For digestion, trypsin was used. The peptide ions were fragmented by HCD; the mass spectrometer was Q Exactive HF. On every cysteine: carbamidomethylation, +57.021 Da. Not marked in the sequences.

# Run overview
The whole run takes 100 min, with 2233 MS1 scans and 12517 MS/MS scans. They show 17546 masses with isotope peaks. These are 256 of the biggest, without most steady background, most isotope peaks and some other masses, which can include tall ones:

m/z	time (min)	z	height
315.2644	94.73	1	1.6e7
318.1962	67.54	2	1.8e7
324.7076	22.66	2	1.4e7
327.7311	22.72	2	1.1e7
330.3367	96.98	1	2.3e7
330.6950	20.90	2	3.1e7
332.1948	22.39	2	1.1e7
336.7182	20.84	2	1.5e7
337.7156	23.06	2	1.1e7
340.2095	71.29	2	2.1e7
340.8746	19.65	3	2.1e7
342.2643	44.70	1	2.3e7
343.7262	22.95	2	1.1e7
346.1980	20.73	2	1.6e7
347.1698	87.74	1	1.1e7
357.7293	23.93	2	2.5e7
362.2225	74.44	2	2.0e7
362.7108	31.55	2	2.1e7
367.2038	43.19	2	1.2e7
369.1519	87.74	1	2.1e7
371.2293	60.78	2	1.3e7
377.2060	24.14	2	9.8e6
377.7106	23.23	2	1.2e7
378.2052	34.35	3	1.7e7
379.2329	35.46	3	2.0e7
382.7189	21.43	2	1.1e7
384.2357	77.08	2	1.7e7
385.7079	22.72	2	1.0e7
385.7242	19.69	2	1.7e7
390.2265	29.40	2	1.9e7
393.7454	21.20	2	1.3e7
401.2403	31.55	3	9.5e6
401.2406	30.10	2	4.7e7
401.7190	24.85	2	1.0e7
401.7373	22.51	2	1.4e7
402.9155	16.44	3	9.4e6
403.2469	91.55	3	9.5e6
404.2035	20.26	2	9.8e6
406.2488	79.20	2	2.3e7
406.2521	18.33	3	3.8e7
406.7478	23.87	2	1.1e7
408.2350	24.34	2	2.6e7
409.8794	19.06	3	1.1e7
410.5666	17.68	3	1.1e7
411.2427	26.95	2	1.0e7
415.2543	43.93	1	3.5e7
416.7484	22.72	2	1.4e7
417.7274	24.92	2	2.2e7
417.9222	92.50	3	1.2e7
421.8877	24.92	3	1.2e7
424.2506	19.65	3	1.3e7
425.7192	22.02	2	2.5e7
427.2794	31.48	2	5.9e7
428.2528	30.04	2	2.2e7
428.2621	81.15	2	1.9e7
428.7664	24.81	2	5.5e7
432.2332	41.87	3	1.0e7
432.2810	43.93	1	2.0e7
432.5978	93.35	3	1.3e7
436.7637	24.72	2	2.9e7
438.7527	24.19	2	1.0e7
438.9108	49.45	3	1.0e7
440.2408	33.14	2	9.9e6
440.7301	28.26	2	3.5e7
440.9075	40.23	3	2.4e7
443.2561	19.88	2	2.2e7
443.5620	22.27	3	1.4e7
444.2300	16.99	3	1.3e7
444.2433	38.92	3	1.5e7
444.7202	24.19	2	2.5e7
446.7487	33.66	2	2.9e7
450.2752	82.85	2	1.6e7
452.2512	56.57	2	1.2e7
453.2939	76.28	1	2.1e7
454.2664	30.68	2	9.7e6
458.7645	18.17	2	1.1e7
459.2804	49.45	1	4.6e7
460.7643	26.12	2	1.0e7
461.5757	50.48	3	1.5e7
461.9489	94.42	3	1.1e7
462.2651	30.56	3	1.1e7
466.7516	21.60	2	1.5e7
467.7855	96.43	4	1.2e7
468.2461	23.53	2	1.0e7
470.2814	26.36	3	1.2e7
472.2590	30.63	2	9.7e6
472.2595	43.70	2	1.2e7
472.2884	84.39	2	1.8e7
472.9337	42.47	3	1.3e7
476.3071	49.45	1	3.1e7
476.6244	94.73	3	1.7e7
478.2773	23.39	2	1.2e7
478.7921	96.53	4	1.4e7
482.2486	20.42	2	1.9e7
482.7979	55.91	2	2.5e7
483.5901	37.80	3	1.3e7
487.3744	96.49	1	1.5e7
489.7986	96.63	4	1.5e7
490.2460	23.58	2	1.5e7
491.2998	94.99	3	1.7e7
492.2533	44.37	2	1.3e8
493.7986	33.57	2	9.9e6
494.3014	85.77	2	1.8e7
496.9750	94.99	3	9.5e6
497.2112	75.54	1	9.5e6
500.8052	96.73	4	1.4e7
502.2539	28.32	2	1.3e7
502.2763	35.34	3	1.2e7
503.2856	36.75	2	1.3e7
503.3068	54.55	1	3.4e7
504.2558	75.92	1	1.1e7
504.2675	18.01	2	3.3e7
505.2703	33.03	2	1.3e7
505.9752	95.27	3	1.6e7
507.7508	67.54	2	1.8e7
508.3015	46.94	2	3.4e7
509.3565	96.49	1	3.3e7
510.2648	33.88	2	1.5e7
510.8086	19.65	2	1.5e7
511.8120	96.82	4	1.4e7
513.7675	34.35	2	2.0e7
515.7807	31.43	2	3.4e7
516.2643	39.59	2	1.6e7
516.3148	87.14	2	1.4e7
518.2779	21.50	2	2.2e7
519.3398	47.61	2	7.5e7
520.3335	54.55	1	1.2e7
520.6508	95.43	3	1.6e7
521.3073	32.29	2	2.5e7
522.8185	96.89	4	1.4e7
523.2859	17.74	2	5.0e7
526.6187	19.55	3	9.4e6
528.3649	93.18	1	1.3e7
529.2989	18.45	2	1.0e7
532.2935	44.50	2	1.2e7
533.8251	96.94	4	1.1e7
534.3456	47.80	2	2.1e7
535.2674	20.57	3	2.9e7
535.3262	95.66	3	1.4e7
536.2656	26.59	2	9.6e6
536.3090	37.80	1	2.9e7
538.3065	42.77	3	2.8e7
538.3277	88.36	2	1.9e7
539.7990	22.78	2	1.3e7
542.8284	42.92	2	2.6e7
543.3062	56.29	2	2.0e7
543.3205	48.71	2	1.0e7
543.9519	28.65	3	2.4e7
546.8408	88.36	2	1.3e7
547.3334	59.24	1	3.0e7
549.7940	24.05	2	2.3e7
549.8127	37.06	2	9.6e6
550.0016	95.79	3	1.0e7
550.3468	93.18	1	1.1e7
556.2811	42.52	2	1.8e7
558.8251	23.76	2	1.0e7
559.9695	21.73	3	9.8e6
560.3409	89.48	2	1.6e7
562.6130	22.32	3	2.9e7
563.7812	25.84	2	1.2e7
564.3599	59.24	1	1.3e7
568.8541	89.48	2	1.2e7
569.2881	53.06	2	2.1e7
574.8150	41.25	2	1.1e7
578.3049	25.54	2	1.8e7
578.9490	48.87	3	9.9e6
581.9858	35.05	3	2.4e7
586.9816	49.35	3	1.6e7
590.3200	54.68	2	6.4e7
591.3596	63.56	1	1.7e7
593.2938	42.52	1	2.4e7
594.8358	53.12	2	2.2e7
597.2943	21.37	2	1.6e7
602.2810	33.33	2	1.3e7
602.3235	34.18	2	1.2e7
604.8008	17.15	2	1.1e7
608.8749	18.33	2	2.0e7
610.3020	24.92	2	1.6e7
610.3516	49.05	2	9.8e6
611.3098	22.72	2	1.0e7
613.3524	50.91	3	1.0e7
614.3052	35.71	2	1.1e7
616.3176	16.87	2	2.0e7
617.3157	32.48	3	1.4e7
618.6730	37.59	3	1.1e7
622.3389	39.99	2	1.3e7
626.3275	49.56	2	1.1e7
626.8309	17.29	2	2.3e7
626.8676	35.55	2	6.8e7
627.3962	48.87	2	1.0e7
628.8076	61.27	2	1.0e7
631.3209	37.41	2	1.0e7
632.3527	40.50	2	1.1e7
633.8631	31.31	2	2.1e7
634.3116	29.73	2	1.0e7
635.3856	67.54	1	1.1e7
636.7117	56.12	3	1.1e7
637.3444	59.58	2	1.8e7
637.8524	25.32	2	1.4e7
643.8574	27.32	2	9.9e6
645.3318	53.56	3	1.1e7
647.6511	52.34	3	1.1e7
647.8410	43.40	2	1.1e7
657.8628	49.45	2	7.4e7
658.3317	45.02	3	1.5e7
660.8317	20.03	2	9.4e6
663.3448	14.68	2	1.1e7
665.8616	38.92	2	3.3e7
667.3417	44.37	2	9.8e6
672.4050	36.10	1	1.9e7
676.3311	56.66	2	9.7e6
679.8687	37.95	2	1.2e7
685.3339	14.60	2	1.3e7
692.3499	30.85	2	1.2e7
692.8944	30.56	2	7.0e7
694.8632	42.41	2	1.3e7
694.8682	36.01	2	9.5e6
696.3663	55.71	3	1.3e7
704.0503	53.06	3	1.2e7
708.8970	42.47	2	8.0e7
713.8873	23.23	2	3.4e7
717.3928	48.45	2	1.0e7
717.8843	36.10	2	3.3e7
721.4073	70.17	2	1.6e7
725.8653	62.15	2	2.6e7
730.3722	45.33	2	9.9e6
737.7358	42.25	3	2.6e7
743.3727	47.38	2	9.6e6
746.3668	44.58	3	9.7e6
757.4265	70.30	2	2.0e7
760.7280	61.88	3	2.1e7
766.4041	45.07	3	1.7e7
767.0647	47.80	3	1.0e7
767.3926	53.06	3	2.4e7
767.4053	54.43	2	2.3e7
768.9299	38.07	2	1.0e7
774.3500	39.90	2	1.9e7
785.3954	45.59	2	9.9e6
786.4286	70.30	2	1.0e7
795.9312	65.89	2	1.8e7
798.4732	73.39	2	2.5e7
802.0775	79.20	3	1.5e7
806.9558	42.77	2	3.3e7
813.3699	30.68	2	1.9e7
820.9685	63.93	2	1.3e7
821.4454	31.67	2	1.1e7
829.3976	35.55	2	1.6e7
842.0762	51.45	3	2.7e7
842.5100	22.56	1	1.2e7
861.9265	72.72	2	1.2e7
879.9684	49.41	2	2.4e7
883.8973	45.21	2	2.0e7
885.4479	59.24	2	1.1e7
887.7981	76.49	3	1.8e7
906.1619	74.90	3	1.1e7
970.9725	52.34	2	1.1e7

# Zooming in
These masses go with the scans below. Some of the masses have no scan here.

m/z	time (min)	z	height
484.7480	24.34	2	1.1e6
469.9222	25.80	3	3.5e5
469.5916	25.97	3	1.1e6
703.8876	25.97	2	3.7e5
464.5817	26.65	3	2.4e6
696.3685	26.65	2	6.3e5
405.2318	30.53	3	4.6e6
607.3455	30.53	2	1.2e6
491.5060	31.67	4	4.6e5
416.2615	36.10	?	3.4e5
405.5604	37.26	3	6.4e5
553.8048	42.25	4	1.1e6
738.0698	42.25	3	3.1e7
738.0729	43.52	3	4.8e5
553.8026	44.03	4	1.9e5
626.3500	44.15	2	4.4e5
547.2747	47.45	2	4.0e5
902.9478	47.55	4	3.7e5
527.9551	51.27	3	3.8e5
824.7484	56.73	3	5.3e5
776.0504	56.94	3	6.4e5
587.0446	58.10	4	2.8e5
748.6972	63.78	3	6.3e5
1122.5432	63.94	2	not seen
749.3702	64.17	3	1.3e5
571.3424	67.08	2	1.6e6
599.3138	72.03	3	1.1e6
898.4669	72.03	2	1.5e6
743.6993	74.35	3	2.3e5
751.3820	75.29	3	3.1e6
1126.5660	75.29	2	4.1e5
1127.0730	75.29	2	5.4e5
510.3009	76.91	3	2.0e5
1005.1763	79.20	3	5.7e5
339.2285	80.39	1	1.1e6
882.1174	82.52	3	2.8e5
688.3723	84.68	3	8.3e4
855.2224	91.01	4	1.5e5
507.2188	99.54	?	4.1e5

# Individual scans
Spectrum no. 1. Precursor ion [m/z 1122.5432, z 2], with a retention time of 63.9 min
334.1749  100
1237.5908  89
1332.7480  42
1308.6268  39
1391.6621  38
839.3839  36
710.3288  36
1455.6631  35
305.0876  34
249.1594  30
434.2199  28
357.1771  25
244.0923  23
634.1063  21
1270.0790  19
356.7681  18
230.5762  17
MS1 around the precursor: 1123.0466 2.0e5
Proposed sequence: IYGLNEVM(+15.99)AGELVEFEEGTK
Est. probability: 90%
Competing matches: none found
Fragment assignments: NE internal = 244.0923; a2 = 249.1594; b3 = 334.1749; LNE internal = 357.1771; y4 = 434.2199; y6 = 710.3288; y11 = 1237.5908; y12 = 1308.6268; y13-CH4SO = 1391.6621; y13 = 1455.6631

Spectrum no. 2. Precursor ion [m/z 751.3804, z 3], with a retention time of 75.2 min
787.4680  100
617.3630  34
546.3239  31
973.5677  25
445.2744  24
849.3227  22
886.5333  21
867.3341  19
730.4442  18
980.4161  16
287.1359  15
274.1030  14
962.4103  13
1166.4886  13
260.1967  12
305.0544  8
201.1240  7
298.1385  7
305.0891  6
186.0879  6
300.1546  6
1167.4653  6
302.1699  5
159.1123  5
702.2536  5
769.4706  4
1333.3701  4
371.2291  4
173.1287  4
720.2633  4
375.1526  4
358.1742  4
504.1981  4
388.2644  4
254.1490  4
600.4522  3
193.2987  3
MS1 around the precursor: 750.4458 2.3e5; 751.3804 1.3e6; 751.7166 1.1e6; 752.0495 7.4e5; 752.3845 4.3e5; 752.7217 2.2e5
Proposed sequence: SGETEESFIADLSVGLATGQIK
Est. probability: 99%
Competing matches: none found
Fragment assignments: LS-CO internal = 173.1287; GQ internal = 186.0879; LS internal = 201.1240; y2 = 260.1967; b3 = 274.1030; TGQ internal = 287.1359; IAD internal = 300.1546; ATGQ internal = 358.1742; y3-NH3 = 371.2291; b4 = 375.1526; y4 = 445.2744; b5 = 504.1981; y5 = 546.3239; y6 = 617.3630; b7-H2O = 702.2536; b7 = 720.2633; y7 = 730.4442; y8 = 787.4680; b8-H2O = 849.3227; b8 = 867.3341; y9 = 886.5333; b9-H2O = 962.4103; y10 = 973.5677; b9 = 980.4161; b11 = 1166.4886

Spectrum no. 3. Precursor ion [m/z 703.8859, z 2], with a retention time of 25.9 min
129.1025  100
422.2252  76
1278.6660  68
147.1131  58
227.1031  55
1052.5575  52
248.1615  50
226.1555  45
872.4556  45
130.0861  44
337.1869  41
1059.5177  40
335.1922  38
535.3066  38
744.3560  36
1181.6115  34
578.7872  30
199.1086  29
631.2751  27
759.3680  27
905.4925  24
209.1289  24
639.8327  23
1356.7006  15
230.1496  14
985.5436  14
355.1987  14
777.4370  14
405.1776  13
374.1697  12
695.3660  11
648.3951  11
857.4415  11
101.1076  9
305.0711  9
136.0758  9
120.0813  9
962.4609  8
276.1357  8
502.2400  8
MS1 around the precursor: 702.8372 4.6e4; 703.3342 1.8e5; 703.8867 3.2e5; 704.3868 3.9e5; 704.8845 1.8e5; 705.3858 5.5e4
Proposed sequence: KPEFQEIISSTK
Est. probability: 90%
Competing matches: none found
Fragment assignments: a1 = 101.1076; Imm-F = 120.0813; y1-H2O = 129.1025; y1-NH3 = 130.0861; y1 = 147.1131; PE-CO internal = 199.1086; b2-NH3 = 209.1289; b2 = 226.1555; PE internal = 227.1031; y2-H2O = 230.1496; y2 = 248.1615; FQ internal = 276.1357; y3 = 335.1922; b3-H2O = 337.1869; b3 = 355.1987; PEF internal = 374.1697; EFQ internal = 405.1776; y4 = 422.2252; y5 = 535.3066; PEFQE internal = 631.2751; y11++ = 639.8327; y6 = 648.3951; p-NH3++ = 695.3660; PEFQEI internal = 744.3560; b6 = 759.3680; y7 = 777.4370; b7 = 872.4556; y8 = 905.4925; b8 = 985.5436; y9 = 1052.5575; y10 = 1181.6115; y11 = 1278.6660

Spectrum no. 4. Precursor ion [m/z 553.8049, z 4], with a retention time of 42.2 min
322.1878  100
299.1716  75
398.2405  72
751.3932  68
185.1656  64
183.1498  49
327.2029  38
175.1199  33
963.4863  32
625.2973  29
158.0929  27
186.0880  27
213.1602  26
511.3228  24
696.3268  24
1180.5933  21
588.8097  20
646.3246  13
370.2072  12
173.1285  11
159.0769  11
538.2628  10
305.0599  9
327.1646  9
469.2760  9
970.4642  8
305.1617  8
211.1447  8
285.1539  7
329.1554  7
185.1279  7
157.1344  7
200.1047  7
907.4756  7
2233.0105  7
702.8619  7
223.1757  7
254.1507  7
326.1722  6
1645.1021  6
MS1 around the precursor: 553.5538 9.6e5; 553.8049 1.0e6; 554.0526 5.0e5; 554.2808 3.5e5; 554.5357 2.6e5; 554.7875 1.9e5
Proposed sequence: VINALAQPIDGRGPIASSEFR with an M+1 precursor
Est. probability: 99%
Competing matches: none found
Fragment assignments: AL-CO internal = 157.1344; y1-NH3 = 158.0929; AS internal = 159.0769; y1 = 175.1199; PI-CO internal = 183.1498; AL internal = 185.1279; a2 = 185.1656; NA internal = 186.0880; AQ internal = 200.1047; PI internal = 211.1447; b2 = 213.1602; INA internal = 299.1716; y2-NH3 = 305.1617; y2 = 322.1878; PID internal = 326.1722; b3 = 327.2029; DGR internal = 329.1554; NALA internal = 370.2072; b4 = 398.2405; b5 = 511.3228; y4 = 538.2628; y11++ = 588.8097; y5 = 625.2973; y12++ = 646.3246; y6 = 696.3268; y13++ = 702.8619; y14++ = 751.3932; y17++ = 907.4756; y9 = 963.4863

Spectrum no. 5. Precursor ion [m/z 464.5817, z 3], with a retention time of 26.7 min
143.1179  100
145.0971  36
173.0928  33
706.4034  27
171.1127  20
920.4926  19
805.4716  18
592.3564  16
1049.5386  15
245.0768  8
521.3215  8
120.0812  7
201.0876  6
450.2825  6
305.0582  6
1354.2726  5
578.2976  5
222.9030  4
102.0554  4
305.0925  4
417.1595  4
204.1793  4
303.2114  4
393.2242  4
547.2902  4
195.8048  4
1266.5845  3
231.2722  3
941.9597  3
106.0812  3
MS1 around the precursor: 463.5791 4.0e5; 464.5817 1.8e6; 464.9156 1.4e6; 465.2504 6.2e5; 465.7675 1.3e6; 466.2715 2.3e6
Proposed sequence: GITAEDVNAAFRK
Est. probability: 99%
Competing matches: none found
Fragment assignments: Imm-E = 102.0554; Imm-F = 120.0812; a2 = 143.1179; TA-CO internal = 145.0971; b2 = 171.1127; TA internal = 173.0928; AE internal = 201.0876; ED internal = 245.0768; y2 = 303.2114; TAED internal = 417.1595; y3 = 450.2825; y4 = 521.3215; y5 = 592.3564; y6 = 706.4034; y7 = 805.4716; y8 = 920.4926; y9 = 1049.5386

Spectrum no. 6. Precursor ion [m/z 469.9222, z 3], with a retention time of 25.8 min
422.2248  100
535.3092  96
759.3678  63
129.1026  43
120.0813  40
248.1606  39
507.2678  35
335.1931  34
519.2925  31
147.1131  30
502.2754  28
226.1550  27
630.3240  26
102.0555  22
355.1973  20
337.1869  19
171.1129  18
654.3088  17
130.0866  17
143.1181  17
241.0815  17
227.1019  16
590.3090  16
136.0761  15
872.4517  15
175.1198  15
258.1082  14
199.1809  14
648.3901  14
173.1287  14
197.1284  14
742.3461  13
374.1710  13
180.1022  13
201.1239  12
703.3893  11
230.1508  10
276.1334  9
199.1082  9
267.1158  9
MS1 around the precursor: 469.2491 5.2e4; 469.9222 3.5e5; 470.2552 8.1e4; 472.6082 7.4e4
Proposed sequence: KPEFQEIISSTK with an M+1 precursor
Est. probability: 99%
Competing matches: none found
Fragment assignments: Imm-E = 102.0555; Imm-F = 120.0813; y1-H2O = 129.1026; y1-NH3 = 130.0866; y1 = 147.1131; IS-CO internal = 173.1287; PE-CO internal = 199.1082; IS internal = 201.1239; b2 = 226.1550; PE internal = 227.1019; y2-H2O = 230.1508; y2 = 248.1606; QE internal = 258.1082; FQ internal = 276.1334; y3 = 335.1931; b3-H2O = 337.1869; b3 = 355.1973; PEF internal = 374.1710; y4 = 422.2248; y5 = 535.3092; b5 = 630.3240; y6 = 648.3901; b6-NH3 = 742.3461; b6 = 759.3678; b7 = 872.4517

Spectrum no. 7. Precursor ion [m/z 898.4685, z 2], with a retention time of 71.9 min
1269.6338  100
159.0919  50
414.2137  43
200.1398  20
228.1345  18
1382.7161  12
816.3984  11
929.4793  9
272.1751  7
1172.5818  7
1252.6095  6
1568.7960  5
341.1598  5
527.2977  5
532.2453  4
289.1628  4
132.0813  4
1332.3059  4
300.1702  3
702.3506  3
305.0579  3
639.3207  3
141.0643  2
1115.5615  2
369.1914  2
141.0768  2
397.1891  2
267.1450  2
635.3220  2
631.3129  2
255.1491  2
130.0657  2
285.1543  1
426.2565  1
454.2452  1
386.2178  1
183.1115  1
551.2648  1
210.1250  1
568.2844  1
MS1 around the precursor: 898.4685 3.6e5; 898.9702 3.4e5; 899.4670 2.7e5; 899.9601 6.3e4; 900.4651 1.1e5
Proposed sequence: NLWLPGWLNAVNENR
Est. probability: 99%
Competing matches: none found
Fragment assignments: Imm-W = 159.0919; a2 = 200.1398; b2-H2O = 210.1250; b2 = 228.1345; LW-CO internal = 272.1751; NAV internal = 285.1543; y2 = 289.1628; LW internal = 300.1702; PGW internal = 341.1598; a3 = 386.2178; b3-NH3 = 397.1891; b3 = 414.2137; WLPG internal = 454.2452; b4 = 527.2977; y4 = 532.2453; PGWLN internal = 568.2844; y5 = 631.3129; y11++ = 635.3220; PGWLNA internal = 639.3207; y6 = 702.3506; y7 = 816.3984; y8 = 929.4793; y9 = 1115.5615; y10 = 1172.5818; y11-NH3 = 1252.6095; y11 = 1269.6338; y12 = 1382.7161; y13 = 1568.7960

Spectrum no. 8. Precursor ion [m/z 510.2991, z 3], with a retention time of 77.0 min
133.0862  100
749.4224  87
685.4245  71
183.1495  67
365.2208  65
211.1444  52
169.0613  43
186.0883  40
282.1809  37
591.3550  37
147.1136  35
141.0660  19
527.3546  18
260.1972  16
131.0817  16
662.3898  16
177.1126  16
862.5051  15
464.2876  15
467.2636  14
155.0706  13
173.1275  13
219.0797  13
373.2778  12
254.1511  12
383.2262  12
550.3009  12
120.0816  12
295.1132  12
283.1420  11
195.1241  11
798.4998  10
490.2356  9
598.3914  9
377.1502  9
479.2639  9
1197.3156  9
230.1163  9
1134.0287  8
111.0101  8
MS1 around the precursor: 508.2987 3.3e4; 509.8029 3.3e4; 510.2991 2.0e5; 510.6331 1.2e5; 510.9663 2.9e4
Proposed sequence: ANPLATVLSAAM(+15.99)LLK
Est. probability: 99%
Competing matches: none found
Fragment assignments: y1 = 147.1136; b2-NH3 = 169.0613; b2 = 186.0883; SAA internal = 230.1163; y2 = 260.1972; PLA internal = 282.1809; b3 = 283.1420; y3 = 373.2778; SAAM(+15.99) internal = 377.1502; b5 = 467.2636; y5-CH4SO = 527.3546; b6-H2O = 550.3009; y5 = 591.3550; y6-CH4SO = 598.3914; y6 = 662.3898; y7-CH4SO = 685.4245; y7 = 749.4224; y8 = 862.5051

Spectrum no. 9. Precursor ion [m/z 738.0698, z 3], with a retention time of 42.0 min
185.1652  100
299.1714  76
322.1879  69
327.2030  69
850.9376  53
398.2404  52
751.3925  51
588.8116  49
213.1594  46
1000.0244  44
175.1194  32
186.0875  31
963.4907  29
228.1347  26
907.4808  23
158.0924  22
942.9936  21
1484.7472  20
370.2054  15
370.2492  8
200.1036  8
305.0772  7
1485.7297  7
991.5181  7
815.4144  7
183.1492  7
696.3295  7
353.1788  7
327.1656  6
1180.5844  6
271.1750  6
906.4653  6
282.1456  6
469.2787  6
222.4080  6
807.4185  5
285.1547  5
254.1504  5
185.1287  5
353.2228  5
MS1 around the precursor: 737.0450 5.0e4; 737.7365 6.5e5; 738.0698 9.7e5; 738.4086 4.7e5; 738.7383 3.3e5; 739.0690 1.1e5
Proposed sequence: VINALAQPIDGRGPIASSEFR with an M+1 precursor
Est. probability: 99%
Competing matches: none found
Fragment assignments: y1-NH3 = 158.0924; y1 = 175.1194; AL internal = 185.1287; a2 = 185.1652; NA internal = 186.0875; AQ internal = 200.1036; b2 = 213.1594; IN internal = 228.1347; INA internal = 299.1714; y2 = 322.1879; b3 = 327.2030; b4 = 398.2404; y11++ = 588.8116; y6 = 696.3295; y14++ = 751.3925; y15++ = 815.4144; y16++ = 850.9376; y8 = 906.4653; y17++ = 907.4808; y18++ = 942.9936; y9 = 963.4907; y19-NH3++ = 991.5181; y19++ = 1000.0244; y14-NH3 = 1484.7472

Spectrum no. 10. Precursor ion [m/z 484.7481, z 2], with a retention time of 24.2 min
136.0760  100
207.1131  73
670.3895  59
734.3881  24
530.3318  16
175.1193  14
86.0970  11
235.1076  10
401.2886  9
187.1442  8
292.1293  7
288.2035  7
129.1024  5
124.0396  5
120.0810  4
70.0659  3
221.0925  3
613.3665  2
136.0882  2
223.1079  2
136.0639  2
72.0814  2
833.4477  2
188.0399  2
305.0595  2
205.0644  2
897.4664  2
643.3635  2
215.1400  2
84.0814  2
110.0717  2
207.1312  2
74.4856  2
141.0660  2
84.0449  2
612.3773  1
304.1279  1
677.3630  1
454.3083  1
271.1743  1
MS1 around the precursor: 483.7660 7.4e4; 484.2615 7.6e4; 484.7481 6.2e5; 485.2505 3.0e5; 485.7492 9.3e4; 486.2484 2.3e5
Proposed sequence: AYGM(+15.99)ELLR
Est. probability: 99%
Competing matches: none found
Fragment assignments: Imm-E-H2O = 84.0449; Imm-L/I = 86.0970; Imm-Y = 136.0760; y1 = 175.1193; GM(+15.99) internal = 205.0644; a2 = 207.1131; YG internal = 221.0925; b2 = 235.1076; y2-NH3 = 271.1743; y2 = 288.2035; b3 = 292.1293; y3 = 401.2886; y4 = 530.3318; y5-CH4SO = 613.3665; y6-CH4SO = 670.3895; y5 = 677.3630; y6 = 734.3881; y7-CH4SO = 833.4477

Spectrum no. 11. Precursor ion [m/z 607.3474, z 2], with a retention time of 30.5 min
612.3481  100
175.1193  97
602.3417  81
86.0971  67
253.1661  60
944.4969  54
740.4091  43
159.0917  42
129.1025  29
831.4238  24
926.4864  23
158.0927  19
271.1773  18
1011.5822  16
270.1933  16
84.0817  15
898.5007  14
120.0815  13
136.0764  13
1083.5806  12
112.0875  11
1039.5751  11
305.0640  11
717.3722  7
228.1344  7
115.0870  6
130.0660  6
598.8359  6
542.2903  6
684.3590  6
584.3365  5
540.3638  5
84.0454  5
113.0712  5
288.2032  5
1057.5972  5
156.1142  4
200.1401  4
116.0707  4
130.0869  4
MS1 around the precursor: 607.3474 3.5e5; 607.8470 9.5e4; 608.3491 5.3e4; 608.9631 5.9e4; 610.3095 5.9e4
Proposed sequence: IRLNDQWLR
Est. probability: 99%
Competing matches: none found
Fragment assignments: Imm-Q-NH3 = 84.0454; Imm-L/I = 86.0971; Imm-R-NH3 = 112.0875; y1-NH3 = 158.0927; Imm-W = 159.0917; y1 = 175.1193; LN-CO internal = 200.1401; LN internal = 228.1344; b2-NH3 = 253.1661; b2 = 270.1933; y2-NH3 = 271.1773; y2 = 288.2032; y8-NH3++ = 542.2903; p-NH3++ = 598.8359; y4 = 602.3417; b5 = 612.3481; y5 = 717.3722; b6 = 740.4091; b7 = 926.4864; y7 = 944.4969; a8 = 1011.5822; b8 = 1039.5751; y8-NH3 = 1083.5806

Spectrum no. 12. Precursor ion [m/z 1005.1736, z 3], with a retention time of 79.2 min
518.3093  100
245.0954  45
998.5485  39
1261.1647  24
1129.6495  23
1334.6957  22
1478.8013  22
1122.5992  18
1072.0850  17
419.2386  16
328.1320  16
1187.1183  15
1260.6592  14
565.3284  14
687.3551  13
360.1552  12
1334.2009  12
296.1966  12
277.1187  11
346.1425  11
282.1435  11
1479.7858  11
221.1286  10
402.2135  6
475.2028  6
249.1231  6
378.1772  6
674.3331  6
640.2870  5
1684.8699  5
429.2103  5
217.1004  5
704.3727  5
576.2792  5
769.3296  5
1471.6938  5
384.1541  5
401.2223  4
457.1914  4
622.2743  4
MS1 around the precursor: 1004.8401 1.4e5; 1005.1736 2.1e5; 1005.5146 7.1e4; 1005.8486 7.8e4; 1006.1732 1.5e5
Proposed sequence: M(+15.99)PTFFETFPVVLVDEDGIVRADVPFR with an M+1 precursor
Est. probability: 90%
Competing matches: none found
Fragment assignments: a2 = 217.1004; TF-CO internal = 221.1286; b2 = 245.0954; TF internal = 249.1231; FE internal = 277.1187; b3-CH4SO = 282.1435; PVV internal = 296.1966; b3-H2O = 328.1320; b3 = 346.1425; y3-NH3 = 402.2135; y3 = 419.2386; b4-CH4SO = 429.2103; b4-H2O = 475.2028; y4 = 518.3093; y10++ = 565.3284; b5-CH4SO = 576.2792; b5-H2O = 622.2743; b5 = 640.2870; y12++ = 687.3551; y6 = 704.3727; b6 = 769.3296; y18++ = 998.5485; y19++ = 1072.0850; y20++ = 1122.5992; y10 = 1129.6495; y21++ = 1187.1183; y22++ = 1260.6592; y22++ isotope = 1261.1647; y23++ = 1334.2009; y23++ isotope = 1334.6957; y13-NH3 = 1471.6938

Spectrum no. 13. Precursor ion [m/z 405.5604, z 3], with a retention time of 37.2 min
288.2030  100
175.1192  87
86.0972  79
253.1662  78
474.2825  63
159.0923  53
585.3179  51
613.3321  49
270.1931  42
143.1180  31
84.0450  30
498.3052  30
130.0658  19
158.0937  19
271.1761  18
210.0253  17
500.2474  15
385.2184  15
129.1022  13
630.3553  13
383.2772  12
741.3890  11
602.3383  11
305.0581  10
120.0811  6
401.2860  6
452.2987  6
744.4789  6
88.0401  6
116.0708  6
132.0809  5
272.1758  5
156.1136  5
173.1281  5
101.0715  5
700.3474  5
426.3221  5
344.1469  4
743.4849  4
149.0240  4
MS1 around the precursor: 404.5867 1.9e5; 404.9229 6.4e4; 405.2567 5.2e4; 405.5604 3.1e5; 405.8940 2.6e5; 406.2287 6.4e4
Relative to scan 11, this peptide measures about 0.98 Da heavier. Shared peaks include that scan's b2, y1, y2 and y4. Moved by the same mass: scan 11's b5 to 613.3321, b6 to 741.3890.
Proposed sequence: IRLN(+0.98)DQWLR
Est. probability: 99%
Competing matches: none found
Fragment assignments: Imm-Q-NH3 = 84.0450; Imm-L/I = 86.0972; Imm-D = 88.0401; Imm-Q = 101.0715; y1-NH3 = 158.0937; Imm-W = 159.0923; y1 = 175.1192; b2-NH3 = 253.1662; b2 = 270.1931; y2-NH3 = 271.1761; y2 = 288.2030; LN(+0.98)D internal = 344.1469; b3 = 383.2772; RLN(+0.98) internal = 385.2184; y3 = 474.2825; b4 = 498.3052; RLN(+0.98)D internal = 500.2474; y4-NH3 = 585.3179; y4 = 602.3383; b5 = 613.3321; y5-NH3 = 700.3474; b6 = 741.3890

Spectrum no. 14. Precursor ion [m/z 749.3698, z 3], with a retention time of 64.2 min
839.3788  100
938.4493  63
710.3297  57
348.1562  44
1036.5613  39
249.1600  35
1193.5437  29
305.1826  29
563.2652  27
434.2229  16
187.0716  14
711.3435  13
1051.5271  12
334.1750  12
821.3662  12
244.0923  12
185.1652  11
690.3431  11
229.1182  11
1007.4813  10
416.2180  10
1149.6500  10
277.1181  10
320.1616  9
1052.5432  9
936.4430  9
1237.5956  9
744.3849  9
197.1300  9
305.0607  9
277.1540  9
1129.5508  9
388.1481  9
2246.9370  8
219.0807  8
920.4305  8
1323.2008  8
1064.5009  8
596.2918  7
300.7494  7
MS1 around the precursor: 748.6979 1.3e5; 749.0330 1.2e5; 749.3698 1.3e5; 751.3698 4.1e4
Proposed sequence: IYGLNEVM(+15.99)AGELVEFEEGTK with an M+2 precursor
Est. probability: 99%
Competing matches: none found
Fragment assignments: GE internal = 187.0716; M(+15.99)A internal = 219.0807; EV internal = 229.1182; NE internal = 244.0923; a2 = 249.1600; EF internal = 277.1181; b2 = 277.1540; y3 = 305.1826; b3 = 334.1750; y4-H2O = 416.2180; y4 = 434.2229; y5 = 563.2652; b6 = 690.3431; y6 = 710.3297; y7-H2O = 821.3662; y7 = 839.3788; y8-H2O = 920.4305; b8 = 936.4430; y8 = 938.4493; b9 = 1007.4813; y9 = 1051.5271; b10 = 1064.5009; b11-CH4SO = 1129.5508; b11 = 1193.5437; y11 = 1237.5956

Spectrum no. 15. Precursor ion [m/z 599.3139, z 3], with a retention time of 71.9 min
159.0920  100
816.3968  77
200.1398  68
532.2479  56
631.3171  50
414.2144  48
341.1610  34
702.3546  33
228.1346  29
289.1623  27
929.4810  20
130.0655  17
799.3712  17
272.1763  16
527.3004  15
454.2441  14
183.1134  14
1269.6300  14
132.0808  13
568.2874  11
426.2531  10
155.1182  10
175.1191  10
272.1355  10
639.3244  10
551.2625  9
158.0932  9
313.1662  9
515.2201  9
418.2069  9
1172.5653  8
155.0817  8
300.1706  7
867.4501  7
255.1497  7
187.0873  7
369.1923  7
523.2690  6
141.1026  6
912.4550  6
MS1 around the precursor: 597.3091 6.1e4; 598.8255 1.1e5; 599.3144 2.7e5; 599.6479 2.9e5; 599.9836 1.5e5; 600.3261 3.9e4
Same neutral mass as scan 7, at another charge and at about the same time. Shared peaks include scan 7's b4, y2, y4, y5, y6, y7, y8 and y11.
Proposed sequence: NLWLPGWLNAVNENR
Est. probability: 99%
Competing matches: none found
Fragment assignments: PG internal = 155.0817; y1-NH3 = 158.0932; Imm-W = 159.0920; y1 = 175.1191; a2 = 200.1398; b2 = 228.1346; y2-NH3 = 272.1355; LW-CO internal = 272.1763; y2 = 289.1623; LW internal = 300.1706; PGW internal = 341.1610; b3 = 414.2144; y3 = 418.2069; WLPG internal = 454.2441; y4-NH3 = 515.2201; b4 = 527.3004; y4 = 532.2479; PGWLN internal = 568.2874; y5 = 631.3171; PGWLNA internal = 639.3244; y6 = 702.3546; y7-NH3 = 799.3712; y7 = 816.3968; b7 = 867.4501; y8-NH3 = 912.4550; y8 = 929.4810; y11 = 1269.6300

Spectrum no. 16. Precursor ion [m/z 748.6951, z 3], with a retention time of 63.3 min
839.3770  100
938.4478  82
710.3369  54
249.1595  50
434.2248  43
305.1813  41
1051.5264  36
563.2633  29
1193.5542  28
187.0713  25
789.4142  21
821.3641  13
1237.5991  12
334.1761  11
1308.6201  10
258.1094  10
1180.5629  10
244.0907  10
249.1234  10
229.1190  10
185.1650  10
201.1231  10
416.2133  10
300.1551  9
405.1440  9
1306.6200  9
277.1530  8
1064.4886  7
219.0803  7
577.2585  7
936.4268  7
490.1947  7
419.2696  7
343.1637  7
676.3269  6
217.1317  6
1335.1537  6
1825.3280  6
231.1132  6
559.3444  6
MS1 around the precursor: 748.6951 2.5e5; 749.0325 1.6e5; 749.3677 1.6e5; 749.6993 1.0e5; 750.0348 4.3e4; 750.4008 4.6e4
Same neutral mass as scan 1, in a different charge state. The peaks in common include scan 1's b3, y4, y6, y11 and y12.
Proposed sequence: IYGLNEVM(+15.99)AGELVEFEEGTK
Est. probability: 99%
Competing matches: none found
Fragment assignments: GE internal = 187.0713; EV-CO internal = 201.1231; M(+15.99)A internal = 219.0803; EV internal = 229.1190; NE internal = 244.0907; a2 = 249.1595; AGE internal = 258.1094; b2 = 277.1530; GEL internal = 300.1551; y3 = 305.1813; b3 = 334.1761; M(+15.99)AGE internal = 405.1440; y4-H2O = 416.2133; y4 = 434.2248; NEVM(+15.99) internal = 490.1947; y5 = 563.2633; y6 = 710.3369; b7 = 789.4142; y7-H2O = 821.3641; y7 = 839.3770; y8 = 938.4478; y9 = 1051.5264; b10 = 1064.4886; y10 = 1180.5629; b11 = 1193.5542; y11 = 1237.5991; b12 = 1306.6200; y12 = 1308.6201

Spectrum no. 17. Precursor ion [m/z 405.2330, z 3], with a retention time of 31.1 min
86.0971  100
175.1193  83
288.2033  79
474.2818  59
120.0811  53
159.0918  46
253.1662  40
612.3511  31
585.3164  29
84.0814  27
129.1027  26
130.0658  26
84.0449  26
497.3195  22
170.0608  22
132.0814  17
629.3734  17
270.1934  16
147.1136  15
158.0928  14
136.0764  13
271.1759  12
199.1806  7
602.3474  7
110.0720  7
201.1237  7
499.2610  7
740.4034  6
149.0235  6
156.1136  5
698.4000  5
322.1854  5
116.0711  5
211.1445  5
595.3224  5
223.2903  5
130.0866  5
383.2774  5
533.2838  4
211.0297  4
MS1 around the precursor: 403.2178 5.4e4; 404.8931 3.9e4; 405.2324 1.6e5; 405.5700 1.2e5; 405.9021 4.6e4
Same neutral mass as scan 11, in a different charge state. The peaks in common include that scan's b2, b5, b6, y1, y2 and y4.
Proposed sequence: IRLNDQWLR
Est. probability: 99%
Competing matches: none found
Fragment assignments: Imm-Q-NH3 = 84.0449; Imm-L/I = 86.0971; y1-NH3 = 158.0928; Imm-W = 159.0918; y1 = 175.1193; b2-NH3 = 253.1662; b2 = 270.1934; y2-NH3 = 271.1759; y2 = 288.2033; b3 = 383.2774; y3 = 474.2818; b4 = 497.3195; RLND internal = 499.2610; y4-NH3 = 585.3164; b5-NH3 = 595.3224; y4 = 602.3474; b5 = 612.3511; b6 = 740.4034

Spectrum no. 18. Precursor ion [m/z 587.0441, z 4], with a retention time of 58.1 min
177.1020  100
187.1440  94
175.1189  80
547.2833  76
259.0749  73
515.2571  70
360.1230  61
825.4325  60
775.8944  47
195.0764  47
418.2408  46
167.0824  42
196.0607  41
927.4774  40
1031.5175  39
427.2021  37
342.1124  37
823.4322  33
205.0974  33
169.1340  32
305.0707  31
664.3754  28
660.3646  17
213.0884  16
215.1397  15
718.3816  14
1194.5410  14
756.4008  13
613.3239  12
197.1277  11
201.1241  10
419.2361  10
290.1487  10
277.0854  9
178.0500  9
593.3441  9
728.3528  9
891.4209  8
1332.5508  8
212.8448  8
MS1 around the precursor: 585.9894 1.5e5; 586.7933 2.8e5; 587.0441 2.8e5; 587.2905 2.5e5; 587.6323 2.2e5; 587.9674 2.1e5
Proposed sequence: EM(+15.99)TLGFVDLLRDDYIEKDR with an M+1 precursor
Est. probability: 99%
Competing matches: none found
Fragment assignments: y1 = 175.1189; GF-CO internal = 177.1020; TL-CO internal = 187.1440; TL-H2O internal = 197.1277; GF internal = 205.0974; b2-CH4SO = 213.0884; TL internal = 215.1397; b2-H2O = 259.0749; b2 = 277.0854; y2 = 290.1487; b3-H2O = 360.1230; y3 = 418.2408; y4 = 547.2833; y5 = 660.3646; y11++ = 718.3816; y12++ = 775.8944; y6 = 823.4322; y13++ = 825.4325; y15++ = 927.4774

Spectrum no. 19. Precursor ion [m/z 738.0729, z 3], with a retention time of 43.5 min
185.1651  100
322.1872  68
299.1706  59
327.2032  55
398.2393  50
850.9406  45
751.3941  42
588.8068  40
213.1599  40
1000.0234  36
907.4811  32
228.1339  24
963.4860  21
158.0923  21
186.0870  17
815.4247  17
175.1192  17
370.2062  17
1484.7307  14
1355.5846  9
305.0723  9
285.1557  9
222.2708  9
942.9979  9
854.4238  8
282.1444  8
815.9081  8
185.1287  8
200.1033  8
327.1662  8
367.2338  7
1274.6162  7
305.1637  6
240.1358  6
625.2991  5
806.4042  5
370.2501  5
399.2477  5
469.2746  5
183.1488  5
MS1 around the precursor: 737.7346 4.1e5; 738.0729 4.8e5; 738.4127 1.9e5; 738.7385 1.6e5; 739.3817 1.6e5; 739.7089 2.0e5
Proposed sequence: VINALAQPIDGRGPIASSEFR with an M+1 precursor
Est. probability: 99%
Competing matches: none found
Fragment assignments: y1-NH3 = 158.0923; y1 = 175.1192; AL internal = 185.1287; a2 = 185.1651; NA internal = 186.0870; AQ internal = 200.1033; b2 = 213.1599; IN internal = 228.1339; INA internal = 299.1706; y2-NH3 = 305.1637; y2 = 322.1872; b3 = 327.2032; NALA internal = 370.2062; b4 = 398.2393; y11++ = 588.8068; y5 = 625.2991; y14++ = 751.3941; y15++ = 815.4247; y16++ = 850.9406; y17++ = 907.4811; y18++ = 942.9979; y9 = 963.4860; y19++ = 1000.0234; y12-NH3 = 1274.6162

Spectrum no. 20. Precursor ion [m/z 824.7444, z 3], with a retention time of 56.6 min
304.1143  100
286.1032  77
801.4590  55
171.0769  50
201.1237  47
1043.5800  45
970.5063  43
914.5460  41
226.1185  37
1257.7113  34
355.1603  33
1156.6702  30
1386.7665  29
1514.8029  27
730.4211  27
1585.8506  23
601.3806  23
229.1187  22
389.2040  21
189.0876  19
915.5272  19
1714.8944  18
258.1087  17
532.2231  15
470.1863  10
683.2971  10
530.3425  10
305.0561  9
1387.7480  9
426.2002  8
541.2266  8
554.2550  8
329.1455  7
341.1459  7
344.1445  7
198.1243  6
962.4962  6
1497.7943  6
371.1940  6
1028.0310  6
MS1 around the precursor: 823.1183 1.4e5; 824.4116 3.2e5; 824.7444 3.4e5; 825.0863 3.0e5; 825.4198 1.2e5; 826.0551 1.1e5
Proposed sequence: STDIDPQEAQETLEIAEANLRK with an M+1 precursor
Est. probability: 99%
Competing matches: none found
Fragment assignments: b2-H2O = 171.0769; b2 = 189.0876; PQ-CO internal = 198.1243; DI-CO internal = 201.1237; PQ internal = 226.1185; DI internal = 229.1187; QE internal = 258.1087; b3-H2O = 286.1032; b3 = 304.1143; QEA internal = 329.1455; DPQ internal = 341.1459; DID internal = 344.1445; PQE internal = 355.1603; PQEA internal = 426.2002; DPQE internal = 470.1863; y4 = 530.3425; b5 = 532.2231; PQEAQ internal = 554.2550; y5 = 601.3806; PQEAQE internal = 683.2971; y6 = 730.4211; y7 = 801.4590; y8 = 914.5460; y17++ = 970.5063; y18++ = 1028.0310; y9 = 1043.5800; y10 = 1156.6702; y11 = 1257.7113; y12 = 1386.7665; y13-NH3 = 1497.7943; y13 = 1514.8029; y14 = 1585.8506; y15 = 1714.8944

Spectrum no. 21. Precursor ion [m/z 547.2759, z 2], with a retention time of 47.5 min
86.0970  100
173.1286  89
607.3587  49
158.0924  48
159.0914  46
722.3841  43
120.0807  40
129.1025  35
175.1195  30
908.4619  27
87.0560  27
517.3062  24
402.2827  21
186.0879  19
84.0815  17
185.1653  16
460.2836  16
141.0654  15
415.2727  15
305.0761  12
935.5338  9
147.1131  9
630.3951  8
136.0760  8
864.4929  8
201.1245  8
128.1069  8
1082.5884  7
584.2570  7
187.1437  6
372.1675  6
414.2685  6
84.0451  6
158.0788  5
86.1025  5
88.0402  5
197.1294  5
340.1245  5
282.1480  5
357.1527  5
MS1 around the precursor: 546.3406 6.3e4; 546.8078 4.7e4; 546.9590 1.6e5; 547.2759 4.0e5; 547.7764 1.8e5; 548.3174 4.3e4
Proposed sequence: NAWDFVVSR
Est. probability: 90%
Competing matches: none found
Fragment assignments: a1 = 87.0560; Imm-D = 88.0402; Imm-F = 120.0807; a2 = 158.0924; Imm-W = 159.0914; y1 = 175.1195; b2 = 186.0879; b3 = 372.1675; y5 = 607.3587; y6 = 722.3841; y7 = 908.4619

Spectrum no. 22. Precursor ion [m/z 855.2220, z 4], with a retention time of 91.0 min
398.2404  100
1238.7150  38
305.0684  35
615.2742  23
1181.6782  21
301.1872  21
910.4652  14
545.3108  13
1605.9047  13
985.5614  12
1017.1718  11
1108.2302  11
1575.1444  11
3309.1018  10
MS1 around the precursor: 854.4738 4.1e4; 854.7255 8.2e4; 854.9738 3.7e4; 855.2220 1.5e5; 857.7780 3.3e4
Proposed sequence: NPTTSNPVVSTQNIGQIAQIIGPVLDIVFPPGK with an M+3 precursor
Est. probability: 45%
Competing matches: NPTTSNPVVSTQN(+0.98)IGQIAQIIGPVLDIVFPPGK with an M+2 precursor - 25%; NPTTSNPVVSTQNIGQIAQ(+0.98)IIGPVLDIVFPPGK with an M+2 precursor - 5%; NPTTSNPVVSTQNIGQ(+0.98)IAQIIGPVLDIVFPPGK with an M+2 precursor - 5%; something else - 20%
The extra dalton could be deamidation or an isotope peak.
Fragment assignments for the first candidate: y3 = 301.1872; y4 = 398.2404; y5 = 545.3108; b6 = 615.2742; b9 = 910.4652; y12 = 1238.7150

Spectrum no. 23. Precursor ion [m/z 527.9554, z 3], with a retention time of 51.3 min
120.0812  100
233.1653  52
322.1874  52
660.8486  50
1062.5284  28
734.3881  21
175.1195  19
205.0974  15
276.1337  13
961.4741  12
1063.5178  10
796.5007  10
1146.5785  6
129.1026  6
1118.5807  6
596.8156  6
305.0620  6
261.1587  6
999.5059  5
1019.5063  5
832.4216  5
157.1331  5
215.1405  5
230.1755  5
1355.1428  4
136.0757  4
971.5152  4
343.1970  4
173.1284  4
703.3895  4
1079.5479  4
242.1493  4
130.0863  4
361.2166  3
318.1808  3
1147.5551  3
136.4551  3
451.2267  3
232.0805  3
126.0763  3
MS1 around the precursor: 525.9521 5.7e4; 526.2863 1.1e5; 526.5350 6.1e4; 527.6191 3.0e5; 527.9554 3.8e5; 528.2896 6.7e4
Proposed sequence: IFGAITEELREFR with an M+1 precursor
Est. probability: 99%
Competing matches: none found
Fragment assignments: Imm-F = 120.0812; y1 = 175.1195; FG internal = 205.0974; IT internal = 215.1405; a2 = 233.1653; GAI internal = 242.1493; b2 = 261.1587; FGA internal = 276.1337; b3 = 318.1808; y2 = 322.1874; GAIT internal = 343.1970; y3 = 451.2267; y9++ = 596.8156; y11++ = 660.8486; y5-NH3 = 703.3895; y12++ = 734.3881; y6-NH3 = 832.4216; y7-NH3 = 961.4741; y8-NH3 = 1062.5284; y8 = 1079.5479

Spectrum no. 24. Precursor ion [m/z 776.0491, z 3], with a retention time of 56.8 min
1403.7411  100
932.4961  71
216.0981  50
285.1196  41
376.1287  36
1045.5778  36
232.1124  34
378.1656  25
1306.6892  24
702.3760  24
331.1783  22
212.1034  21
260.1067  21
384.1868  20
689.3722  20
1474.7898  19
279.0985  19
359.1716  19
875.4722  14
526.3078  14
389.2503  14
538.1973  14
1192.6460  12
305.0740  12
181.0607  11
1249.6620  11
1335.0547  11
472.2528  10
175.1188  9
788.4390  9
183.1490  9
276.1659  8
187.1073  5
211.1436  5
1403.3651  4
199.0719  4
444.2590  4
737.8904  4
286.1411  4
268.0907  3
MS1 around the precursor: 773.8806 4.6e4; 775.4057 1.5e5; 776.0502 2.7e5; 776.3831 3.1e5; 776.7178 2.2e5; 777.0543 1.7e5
Proposed sequence: SQCVYDVAPGGFLGSVYHLTR
Est. probability: 99%
Competing matches: none found
Fragment assignments: y1 = 175.1188; SV internal = 187.1073; b2-NH3 = 199.0719; PGG internal = 212.1034; b2 = 216.0981; CV-CO internal = 232.1124; CV internal = 260.1067; y2 = 276.1659; YD internal = 279.0985; DVA internal = 286.1411; PGGF internal = 359.1716; b3 = 376.1287; VYD internal = 378.1656; y3 = 389.2503; PGGFL internal = 472.2528; y4 = 526.3078; CVYD internal = 538.1973; y5 = 689.3722; y13++ = 702.3760; y14++ = 737.8904; y6 = 788.4390; y7 = 875.4722; y8 = 932.4961; y9 = 1045.5778; y10 = 1192.6460; y11 = 1249.6620; y12 = 1306.6892; y13 = 1403.7411; y14 = 1474.7898

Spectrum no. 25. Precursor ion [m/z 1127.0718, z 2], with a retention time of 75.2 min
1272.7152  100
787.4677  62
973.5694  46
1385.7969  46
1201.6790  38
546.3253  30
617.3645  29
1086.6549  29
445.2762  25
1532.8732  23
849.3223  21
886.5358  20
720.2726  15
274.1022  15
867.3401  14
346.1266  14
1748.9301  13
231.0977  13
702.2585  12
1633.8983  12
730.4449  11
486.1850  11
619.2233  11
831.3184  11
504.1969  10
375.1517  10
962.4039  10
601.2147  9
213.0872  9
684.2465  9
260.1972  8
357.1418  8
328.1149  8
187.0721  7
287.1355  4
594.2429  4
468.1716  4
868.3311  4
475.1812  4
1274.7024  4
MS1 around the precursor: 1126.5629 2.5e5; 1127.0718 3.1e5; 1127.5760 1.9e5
Proposed sequence: SGETEESFIADLSVGLATGQIK with an M+1 precursor
Est. probability: 85%
Competing matches: SGETEDTFIADLAVGLSTGQIK with an M+1 precursor - 15%
The evidence is split between these peptides.
Fragment assignments for the first candidate: GE internal = 187.0721; ET-H2O internal = 213.0872; ET internal = 231.0977; y2 = 260.1972; b3 = 274.1022; TGQ internal = 287.1355; EES-H2O internal = 328.1149; EES internal = 346.1266; b4-H2O = 357.1418; b4 = 375.1517; y4 = 445.2762; b5-H2O = 486.1850; b5 = 504.1969; y5 = 546.3253; y6 = 617.3645; b7-H2O = 702.2585; b7 = 720.2726; y7 = 730.4449; y8 = 787.4677; b8-H2O = 849.3223; b8 = 867.3401; y9 = 886.5358; b9-H2O = 962.4039; y10 = 973.5694; y11 = 1086.6549; y12 = 1201.6790; y13 = 1272.7152; y14 = 1385.7969; y15 = 1532.8732; y17 = 1748.9301

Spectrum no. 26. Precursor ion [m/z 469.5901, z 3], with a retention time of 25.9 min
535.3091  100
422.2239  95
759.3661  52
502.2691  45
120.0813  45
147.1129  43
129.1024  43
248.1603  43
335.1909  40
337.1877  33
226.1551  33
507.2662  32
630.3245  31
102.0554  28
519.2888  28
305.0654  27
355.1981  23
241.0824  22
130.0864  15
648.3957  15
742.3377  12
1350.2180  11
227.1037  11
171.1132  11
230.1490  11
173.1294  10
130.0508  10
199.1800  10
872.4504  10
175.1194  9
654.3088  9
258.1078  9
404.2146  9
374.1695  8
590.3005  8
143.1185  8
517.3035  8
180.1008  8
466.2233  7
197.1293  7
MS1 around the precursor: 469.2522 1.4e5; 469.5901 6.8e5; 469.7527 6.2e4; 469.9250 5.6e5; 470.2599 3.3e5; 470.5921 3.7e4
The same neutral mass as scan 3, at another charge and at about the same time. Shared peaks include that scan's b6, b7, y1, y2, y3, y4, y5 and y6.
Proposed sequence: KPEFQEIISSTK
Est. probability: 99%
Competing matches: none found
Fragment assignments: Imm-E = 102.0554; Imm-F = 120.0813; y1-H2O = 129.1024; y1-NH3 = 130.0864; y1 = 147.1129; b2 = 226.1551; PE internal = 227.1037; y2-H2O = 230.1490; y2 = 248.1603; QE internal = 258.1078; y3 = 335.1909; b3-H2O = 337.1877; b3 = 355.1981; PEF internal = 374.1695; y4-H2O = 404.2146; y4 = 422.2239; b4 = 502.2691; y5-H2O = 517.3035; y5 = 535.3091; b5 = 630.3245; y6 = 648.3957; b6-NH3 = 742.3377; b6 = 759.3661; b7 = 872.4504

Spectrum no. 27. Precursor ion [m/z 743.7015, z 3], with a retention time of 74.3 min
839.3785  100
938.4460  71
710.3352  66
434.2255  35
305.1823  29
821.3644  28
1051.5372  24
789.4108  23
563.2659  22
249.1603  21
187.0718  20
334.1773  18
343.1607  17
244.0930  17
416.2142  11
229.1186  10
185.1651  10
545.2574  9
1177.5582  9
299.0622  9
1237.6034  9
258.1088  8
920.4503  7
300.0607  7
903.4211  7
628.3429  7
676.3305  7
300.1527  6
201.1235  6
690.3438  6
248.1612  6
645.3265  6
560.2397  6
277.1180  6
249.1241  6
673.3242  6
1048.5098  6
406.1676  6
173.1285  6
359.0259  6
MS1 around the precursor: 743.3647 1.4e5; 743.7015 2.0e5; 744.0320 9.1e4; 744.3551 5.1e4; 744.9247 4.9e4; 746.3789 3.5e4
Proposed sequence: IYGLNEVMAGELVEFEEGTK with an M+1 precursor
Est. probability: 99%
Competing matches: none found
Fragment assignments: GE internal = 187.0718; EV-CO internal = 201.1235; EV internal = 229.1186; NE internal = 244.0930; y2 = 248.1612; EF-CO internal = 249.1241; a2 = 249.1603; AGE internal = 258.1088; EF internal = 277.1180; y3 = 305.1823; b3 = 334.1773; NEV internal = 343.1607; y4-H2O = 416.2142; y4 = 434.2255; y5-H2O = 545.2574; y5 = 563.2659; b6-NH3 = 673.3242; b6 = 690.3438; y6 = 710.3352; b7 = 789.4108; y7-H2O = 821.3644; y7 = 839.3785; b8-NH3 = 903.4211; b8 = 920.4503; y8 = 938.4460; b10 = 1048.5098; y9 = 1051.5372; b11 = 1177.5582; y11 = 1237.6034

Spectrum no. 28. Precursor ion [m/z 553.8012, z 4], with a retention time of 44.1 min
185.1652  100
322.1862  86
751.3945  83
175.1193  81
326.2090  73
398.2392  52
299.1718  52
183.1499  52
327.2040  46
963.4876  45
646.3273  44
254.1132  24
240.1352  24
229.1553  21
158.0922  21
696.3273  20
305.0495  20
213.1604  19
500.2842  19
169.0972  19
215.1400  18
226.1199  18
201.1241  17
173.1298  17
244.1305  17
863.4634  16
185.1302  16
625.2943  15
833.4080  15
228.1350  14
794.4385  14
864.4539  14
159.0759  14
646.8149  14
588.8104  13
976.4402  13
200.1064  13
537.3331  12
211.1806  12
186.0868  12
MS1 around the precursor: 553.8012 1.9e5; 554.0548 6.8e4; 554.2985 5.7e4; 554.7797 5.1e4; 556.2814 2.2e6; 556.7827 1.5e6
Proposed sequence: VINALAQPIDGRGPIASSEFR with an M+1 precursor
Est. probability: 80%
Competing matches: VINALAQ(+0.98)PIDGRGPIASSEFR - 20%
The extra dalton could be deamidation or an isotope peak.
Fragment assignments for the first candidate: y1-NH3 = 158.0922; AS internal = 159.0759; y1 = 175.1193; AL internal = 185.1302; a2 = 185.1652; NA internal = 186.0868; b2 = 213.1604; y3++ = 226.1199; IN internal = 228.1350; INA internal = 299.1718; y2 = 322.1862; b3 = 327.2040; b4 = 398.2392; y11++ = 588.8104; y5 = 625.2943; y12++ = 646.3273; y6 = 696.3273; y14++ = 751.3945; y9 = 963.4876

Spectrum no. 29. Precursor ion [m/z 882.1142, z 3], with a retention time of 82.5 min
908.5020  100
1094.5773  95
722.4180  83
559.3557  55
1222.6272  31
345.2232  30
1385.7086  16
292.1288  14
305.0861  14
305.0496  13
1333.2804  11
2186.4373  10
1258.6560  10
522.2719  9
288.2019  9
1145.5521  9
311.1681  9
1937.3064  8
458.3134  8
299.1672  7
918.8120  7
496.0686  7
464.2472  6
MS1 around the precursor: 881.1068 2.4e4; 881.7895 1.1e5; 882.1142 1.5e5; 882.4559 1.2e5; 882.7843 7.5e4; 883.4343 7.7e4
Proposed sequence: GGATGPVNIAYSGLYQWWYTIGLR with an M+1 precursor
Est. probability: 70%
Competing matches: GGATGPVN(+0.98)IAYSGLYQWWYTIGLR - 15%
The extra dalton could be deamidation or an isotope peak.
Fragment assignments for the first candidate: y2 = 288.2019; YQ internal = 292.1288; y3 = 345.2232; y4 = 458.3134; b7-H2O = 522.2719; y5 = 559.3557; y6 = 722.4180; y7 = 908.5020; y8 = 1094.5773; b13 = 1145.5521; y9 = 1222.6272; b14 = 1258.6560; y10 = 1385.7086

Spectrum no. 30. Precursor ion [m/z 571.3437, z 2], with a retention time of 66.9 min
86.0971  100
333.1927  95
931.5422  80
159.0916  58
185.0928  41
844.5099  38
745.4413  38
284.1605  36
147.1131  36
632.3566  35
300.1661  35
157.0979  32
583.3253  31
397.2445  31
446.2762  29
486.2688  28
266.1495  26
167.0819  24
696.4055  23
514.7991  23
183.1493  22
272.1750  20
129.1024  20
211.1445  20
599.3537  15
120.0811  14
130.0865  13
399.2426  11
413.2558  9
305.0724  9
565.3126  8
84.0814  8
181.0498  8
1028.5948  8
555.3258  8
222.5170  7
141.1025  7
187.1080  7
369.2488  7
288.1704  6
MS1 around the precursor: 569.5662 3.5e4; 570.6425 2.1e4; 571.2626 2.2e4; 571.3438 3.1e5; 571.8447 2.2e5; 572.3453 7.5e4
Proposed sequence: IPSVLWIWK
Est. probability: 99%
Competing matches: none found
Fragment assignments: Imm-K-NH3 = 84.0814; Imm-L/I = 86.0971; y1-H2O = 129.1024; y1-NH3 = 130.0865; y1 = 147.1131; PS-CO internal = 157.0979; Imm-W = 159.0916; PS-H2O internal = 167.0819; a2 = 183.1493; PS internal = 185.0928; SV internal = 187.1080; b2 = 211.1445; PSV-H2O internal = 266.1495; PSV internal = 284.1605; y2 = 333.1927; a4 = 369.2488; b4 = 397.2445; VLW internal = 399.2426; LWI internal = 413.2558; y3 = 446.2762; SVLW internal = 486.2688; y8++ = 514.7991; PSVLW internal = 583.3253; y4 = 632.3566; b6 = 696.4055; y5 = 745.4413; y6 = 844.5099; y7 = 931.5422; y8 = 1028.5948

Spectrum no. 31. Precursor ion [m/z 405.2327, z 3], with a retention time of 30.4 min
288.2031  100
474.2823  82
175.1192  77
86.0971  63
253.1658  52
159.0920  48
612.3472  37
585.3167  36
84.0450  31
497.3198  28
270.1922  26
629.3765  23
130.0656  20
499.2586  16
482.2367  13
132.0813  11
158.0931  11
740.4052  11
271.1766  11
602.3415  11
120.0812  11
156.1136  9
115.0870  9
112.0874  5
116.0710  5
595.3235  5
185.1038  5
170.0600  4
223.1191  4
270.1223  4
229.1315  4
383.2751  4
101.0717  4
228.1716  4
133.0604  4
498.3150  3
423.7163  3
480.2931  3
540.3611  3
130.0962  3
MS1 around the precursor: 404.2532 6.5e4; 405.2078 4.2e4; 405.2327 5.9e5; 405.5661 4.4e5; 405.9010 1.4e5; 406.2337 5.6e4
The same precursor as scan 17. Recurring here: that scan's b3, b4, b5, b6, y1, y2, y3 and y4.
Proposed sequence: IRLNDQWLR
Est. probability: 99%
Competing matches: none found
Fragment assignments: Imm-Q-NH3 = 84.0450; Imm-L/I = 86.0971; Imm-Q = 101.0717; Imm-R-NH3 = 112.0874; y1-NH3 = 158.0931; Imm-W = 159.0920; y1 = 175.1192; y3-NH3++ = 229.1315; b2-NH3 = 253.1658; b2 = 270.1922; y2-NH3 = 271.1766; y2 = 288.2031; b3 = 383.2751; y3 = 474.2823; b4-NH3 = 480.2931; b4 = 497.3198; RLND internal = 499.2586; y4-NH3 = 585.3167; b5-NH3 = 595.3235; y4 = 602.3415; b5 = 612.3472; b6 = 740.4052

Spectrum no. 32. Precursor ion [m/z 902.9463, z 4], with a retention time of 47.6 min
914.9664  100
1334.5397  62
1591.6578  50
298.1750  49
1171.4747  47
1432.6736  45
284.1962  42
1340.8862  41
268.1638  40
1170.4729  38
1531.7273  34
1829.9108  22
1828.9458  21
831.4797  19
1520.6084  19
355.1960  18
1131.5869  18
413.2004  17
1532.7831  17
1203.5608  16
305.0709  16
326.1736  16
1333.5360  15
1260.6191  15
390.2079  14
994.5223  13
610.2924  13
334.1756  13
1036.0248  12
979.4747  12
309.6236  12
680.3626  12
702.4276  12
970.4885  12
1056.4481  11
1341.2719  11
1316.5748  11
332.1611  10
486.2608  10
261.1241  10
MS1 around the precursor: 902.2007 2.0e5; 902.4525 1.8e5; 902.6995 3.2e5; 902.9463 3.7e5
Proposed sequence: GIYPAVSPLDSTSTM(+15.99)LQ(+0.98)PSIVGDEHYETAQRVK with an M+2 precursor
Est. probability: 90%
Competing matches: none found
Fragment assignments: PAV internal = 268.1638; SPL internal = 298.1750; YPA internal = 332.1611; b3 = 334.1756; PAVS internal = 355.1960; SPLD internal = 413.2004; y6 = 702.4276; y7 = 831.4797; y16++ = 914.9664; y17-H2O++ = 970.4885; y17++ = 979.4747; y8 = 994.5223; y18++ = 1036.0248; y9 = 1131.5869; y21++ = 1203.5608; y10 = 1260.6191; y12 = 1432.6736; y13 = 1531.7273; y16 = 1828.9458

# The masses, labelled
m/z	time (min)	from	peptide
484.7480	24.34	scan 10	AYGM(+15.99)ELLR
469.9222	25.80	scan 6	KPEFQEIISSTK with an M+1 precursor
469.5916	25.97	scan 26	KPEFQEIISSTK
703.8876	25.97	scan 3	KPEFQEIISSTK
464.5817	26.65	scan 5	GITAEDVNAAFRK
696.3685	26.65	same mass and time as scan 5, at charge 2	GITAEDVNAAFRK
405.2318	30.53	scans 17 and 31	IRLNDQWLR
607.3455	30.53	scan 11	IRLNDQWLR
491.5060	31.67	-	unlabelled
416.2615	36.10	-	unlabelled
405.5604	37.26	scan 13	IRLN(+0.98)DQWLR
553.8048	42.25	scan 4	VINALAQPIDGRGPIASSEFR with an M+1 precursor
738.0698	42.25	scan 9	VINALAQPIDGRGPIASSEFR with an M+1 precursor
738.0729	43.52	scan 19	VINALAQPIDGRGPIASSEFR with an M+1 precursor
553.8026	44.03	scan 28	VINALAQPIDGRGPIASSEFR with an M+1 precursor (uncertain)
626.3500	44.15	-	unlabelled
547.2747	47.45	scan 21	NAWDFVVSR
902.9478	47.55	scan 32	GIYPAVSPLDSTSTM(+15.99)LQ(+0.98)PSIVGDEHYETAQRVK with an M+2 precursor
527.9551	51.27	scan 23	IFGAITEELREFR with an M+1 precursor
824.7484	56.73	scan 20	STDIDPQEAQETLEIAEANLRK with an M+1 precursor
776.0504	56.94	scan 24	SQCVYDVAPGGFLGSVYHLTR
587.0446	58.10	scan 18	EM(+15.99)TLGFVDLLRDDYIEKDR with an M+1 precursor
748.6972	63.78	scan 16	IYGLNEVM(+15.99)AGELVEFEEGTK
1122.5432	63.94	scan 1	IYGLNEVM(+15.99)AGELVEFEEGTK
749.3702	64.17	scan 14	IYGLNEVM(+15.99)AGELVEFEEGTK with an M+2 precursor
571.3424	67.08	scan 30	IPSVLWIWK
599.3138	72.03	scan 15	NLWLPGWLNAVNENR
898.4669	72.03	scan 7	NLWLPGWLNAVNENR
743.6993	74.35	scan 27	IYGLNEVMAGELVEFEEGTK with an M+1 precursor
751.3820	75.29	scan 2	SGETEESFIADLSVGLATGQIK
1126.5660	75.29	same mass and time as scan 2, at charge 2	SGETEESFIADLSVGLATGQIK
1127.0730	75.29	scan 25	SGETEESFIADLSVGLATGQIK with an M+1 precursor
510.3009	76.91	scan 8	ANPLATVLSAAM(+15.99)LLK
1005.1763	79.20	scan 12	M(+15.99)PTFFETFPVVLVDEDGIVRADVPFR with an M+1 precursor
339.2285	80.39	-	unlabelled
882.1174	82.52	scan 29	GGATGPVNIAYSGLYQWWYTIGLR with an M+1 precursor (uncertain)
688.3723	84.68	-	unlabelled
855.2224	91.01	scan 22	NPTTSNPVVSTQNIGQIAQIIGPVLDIVFPPGK with an M+3 precursor (uncertain)
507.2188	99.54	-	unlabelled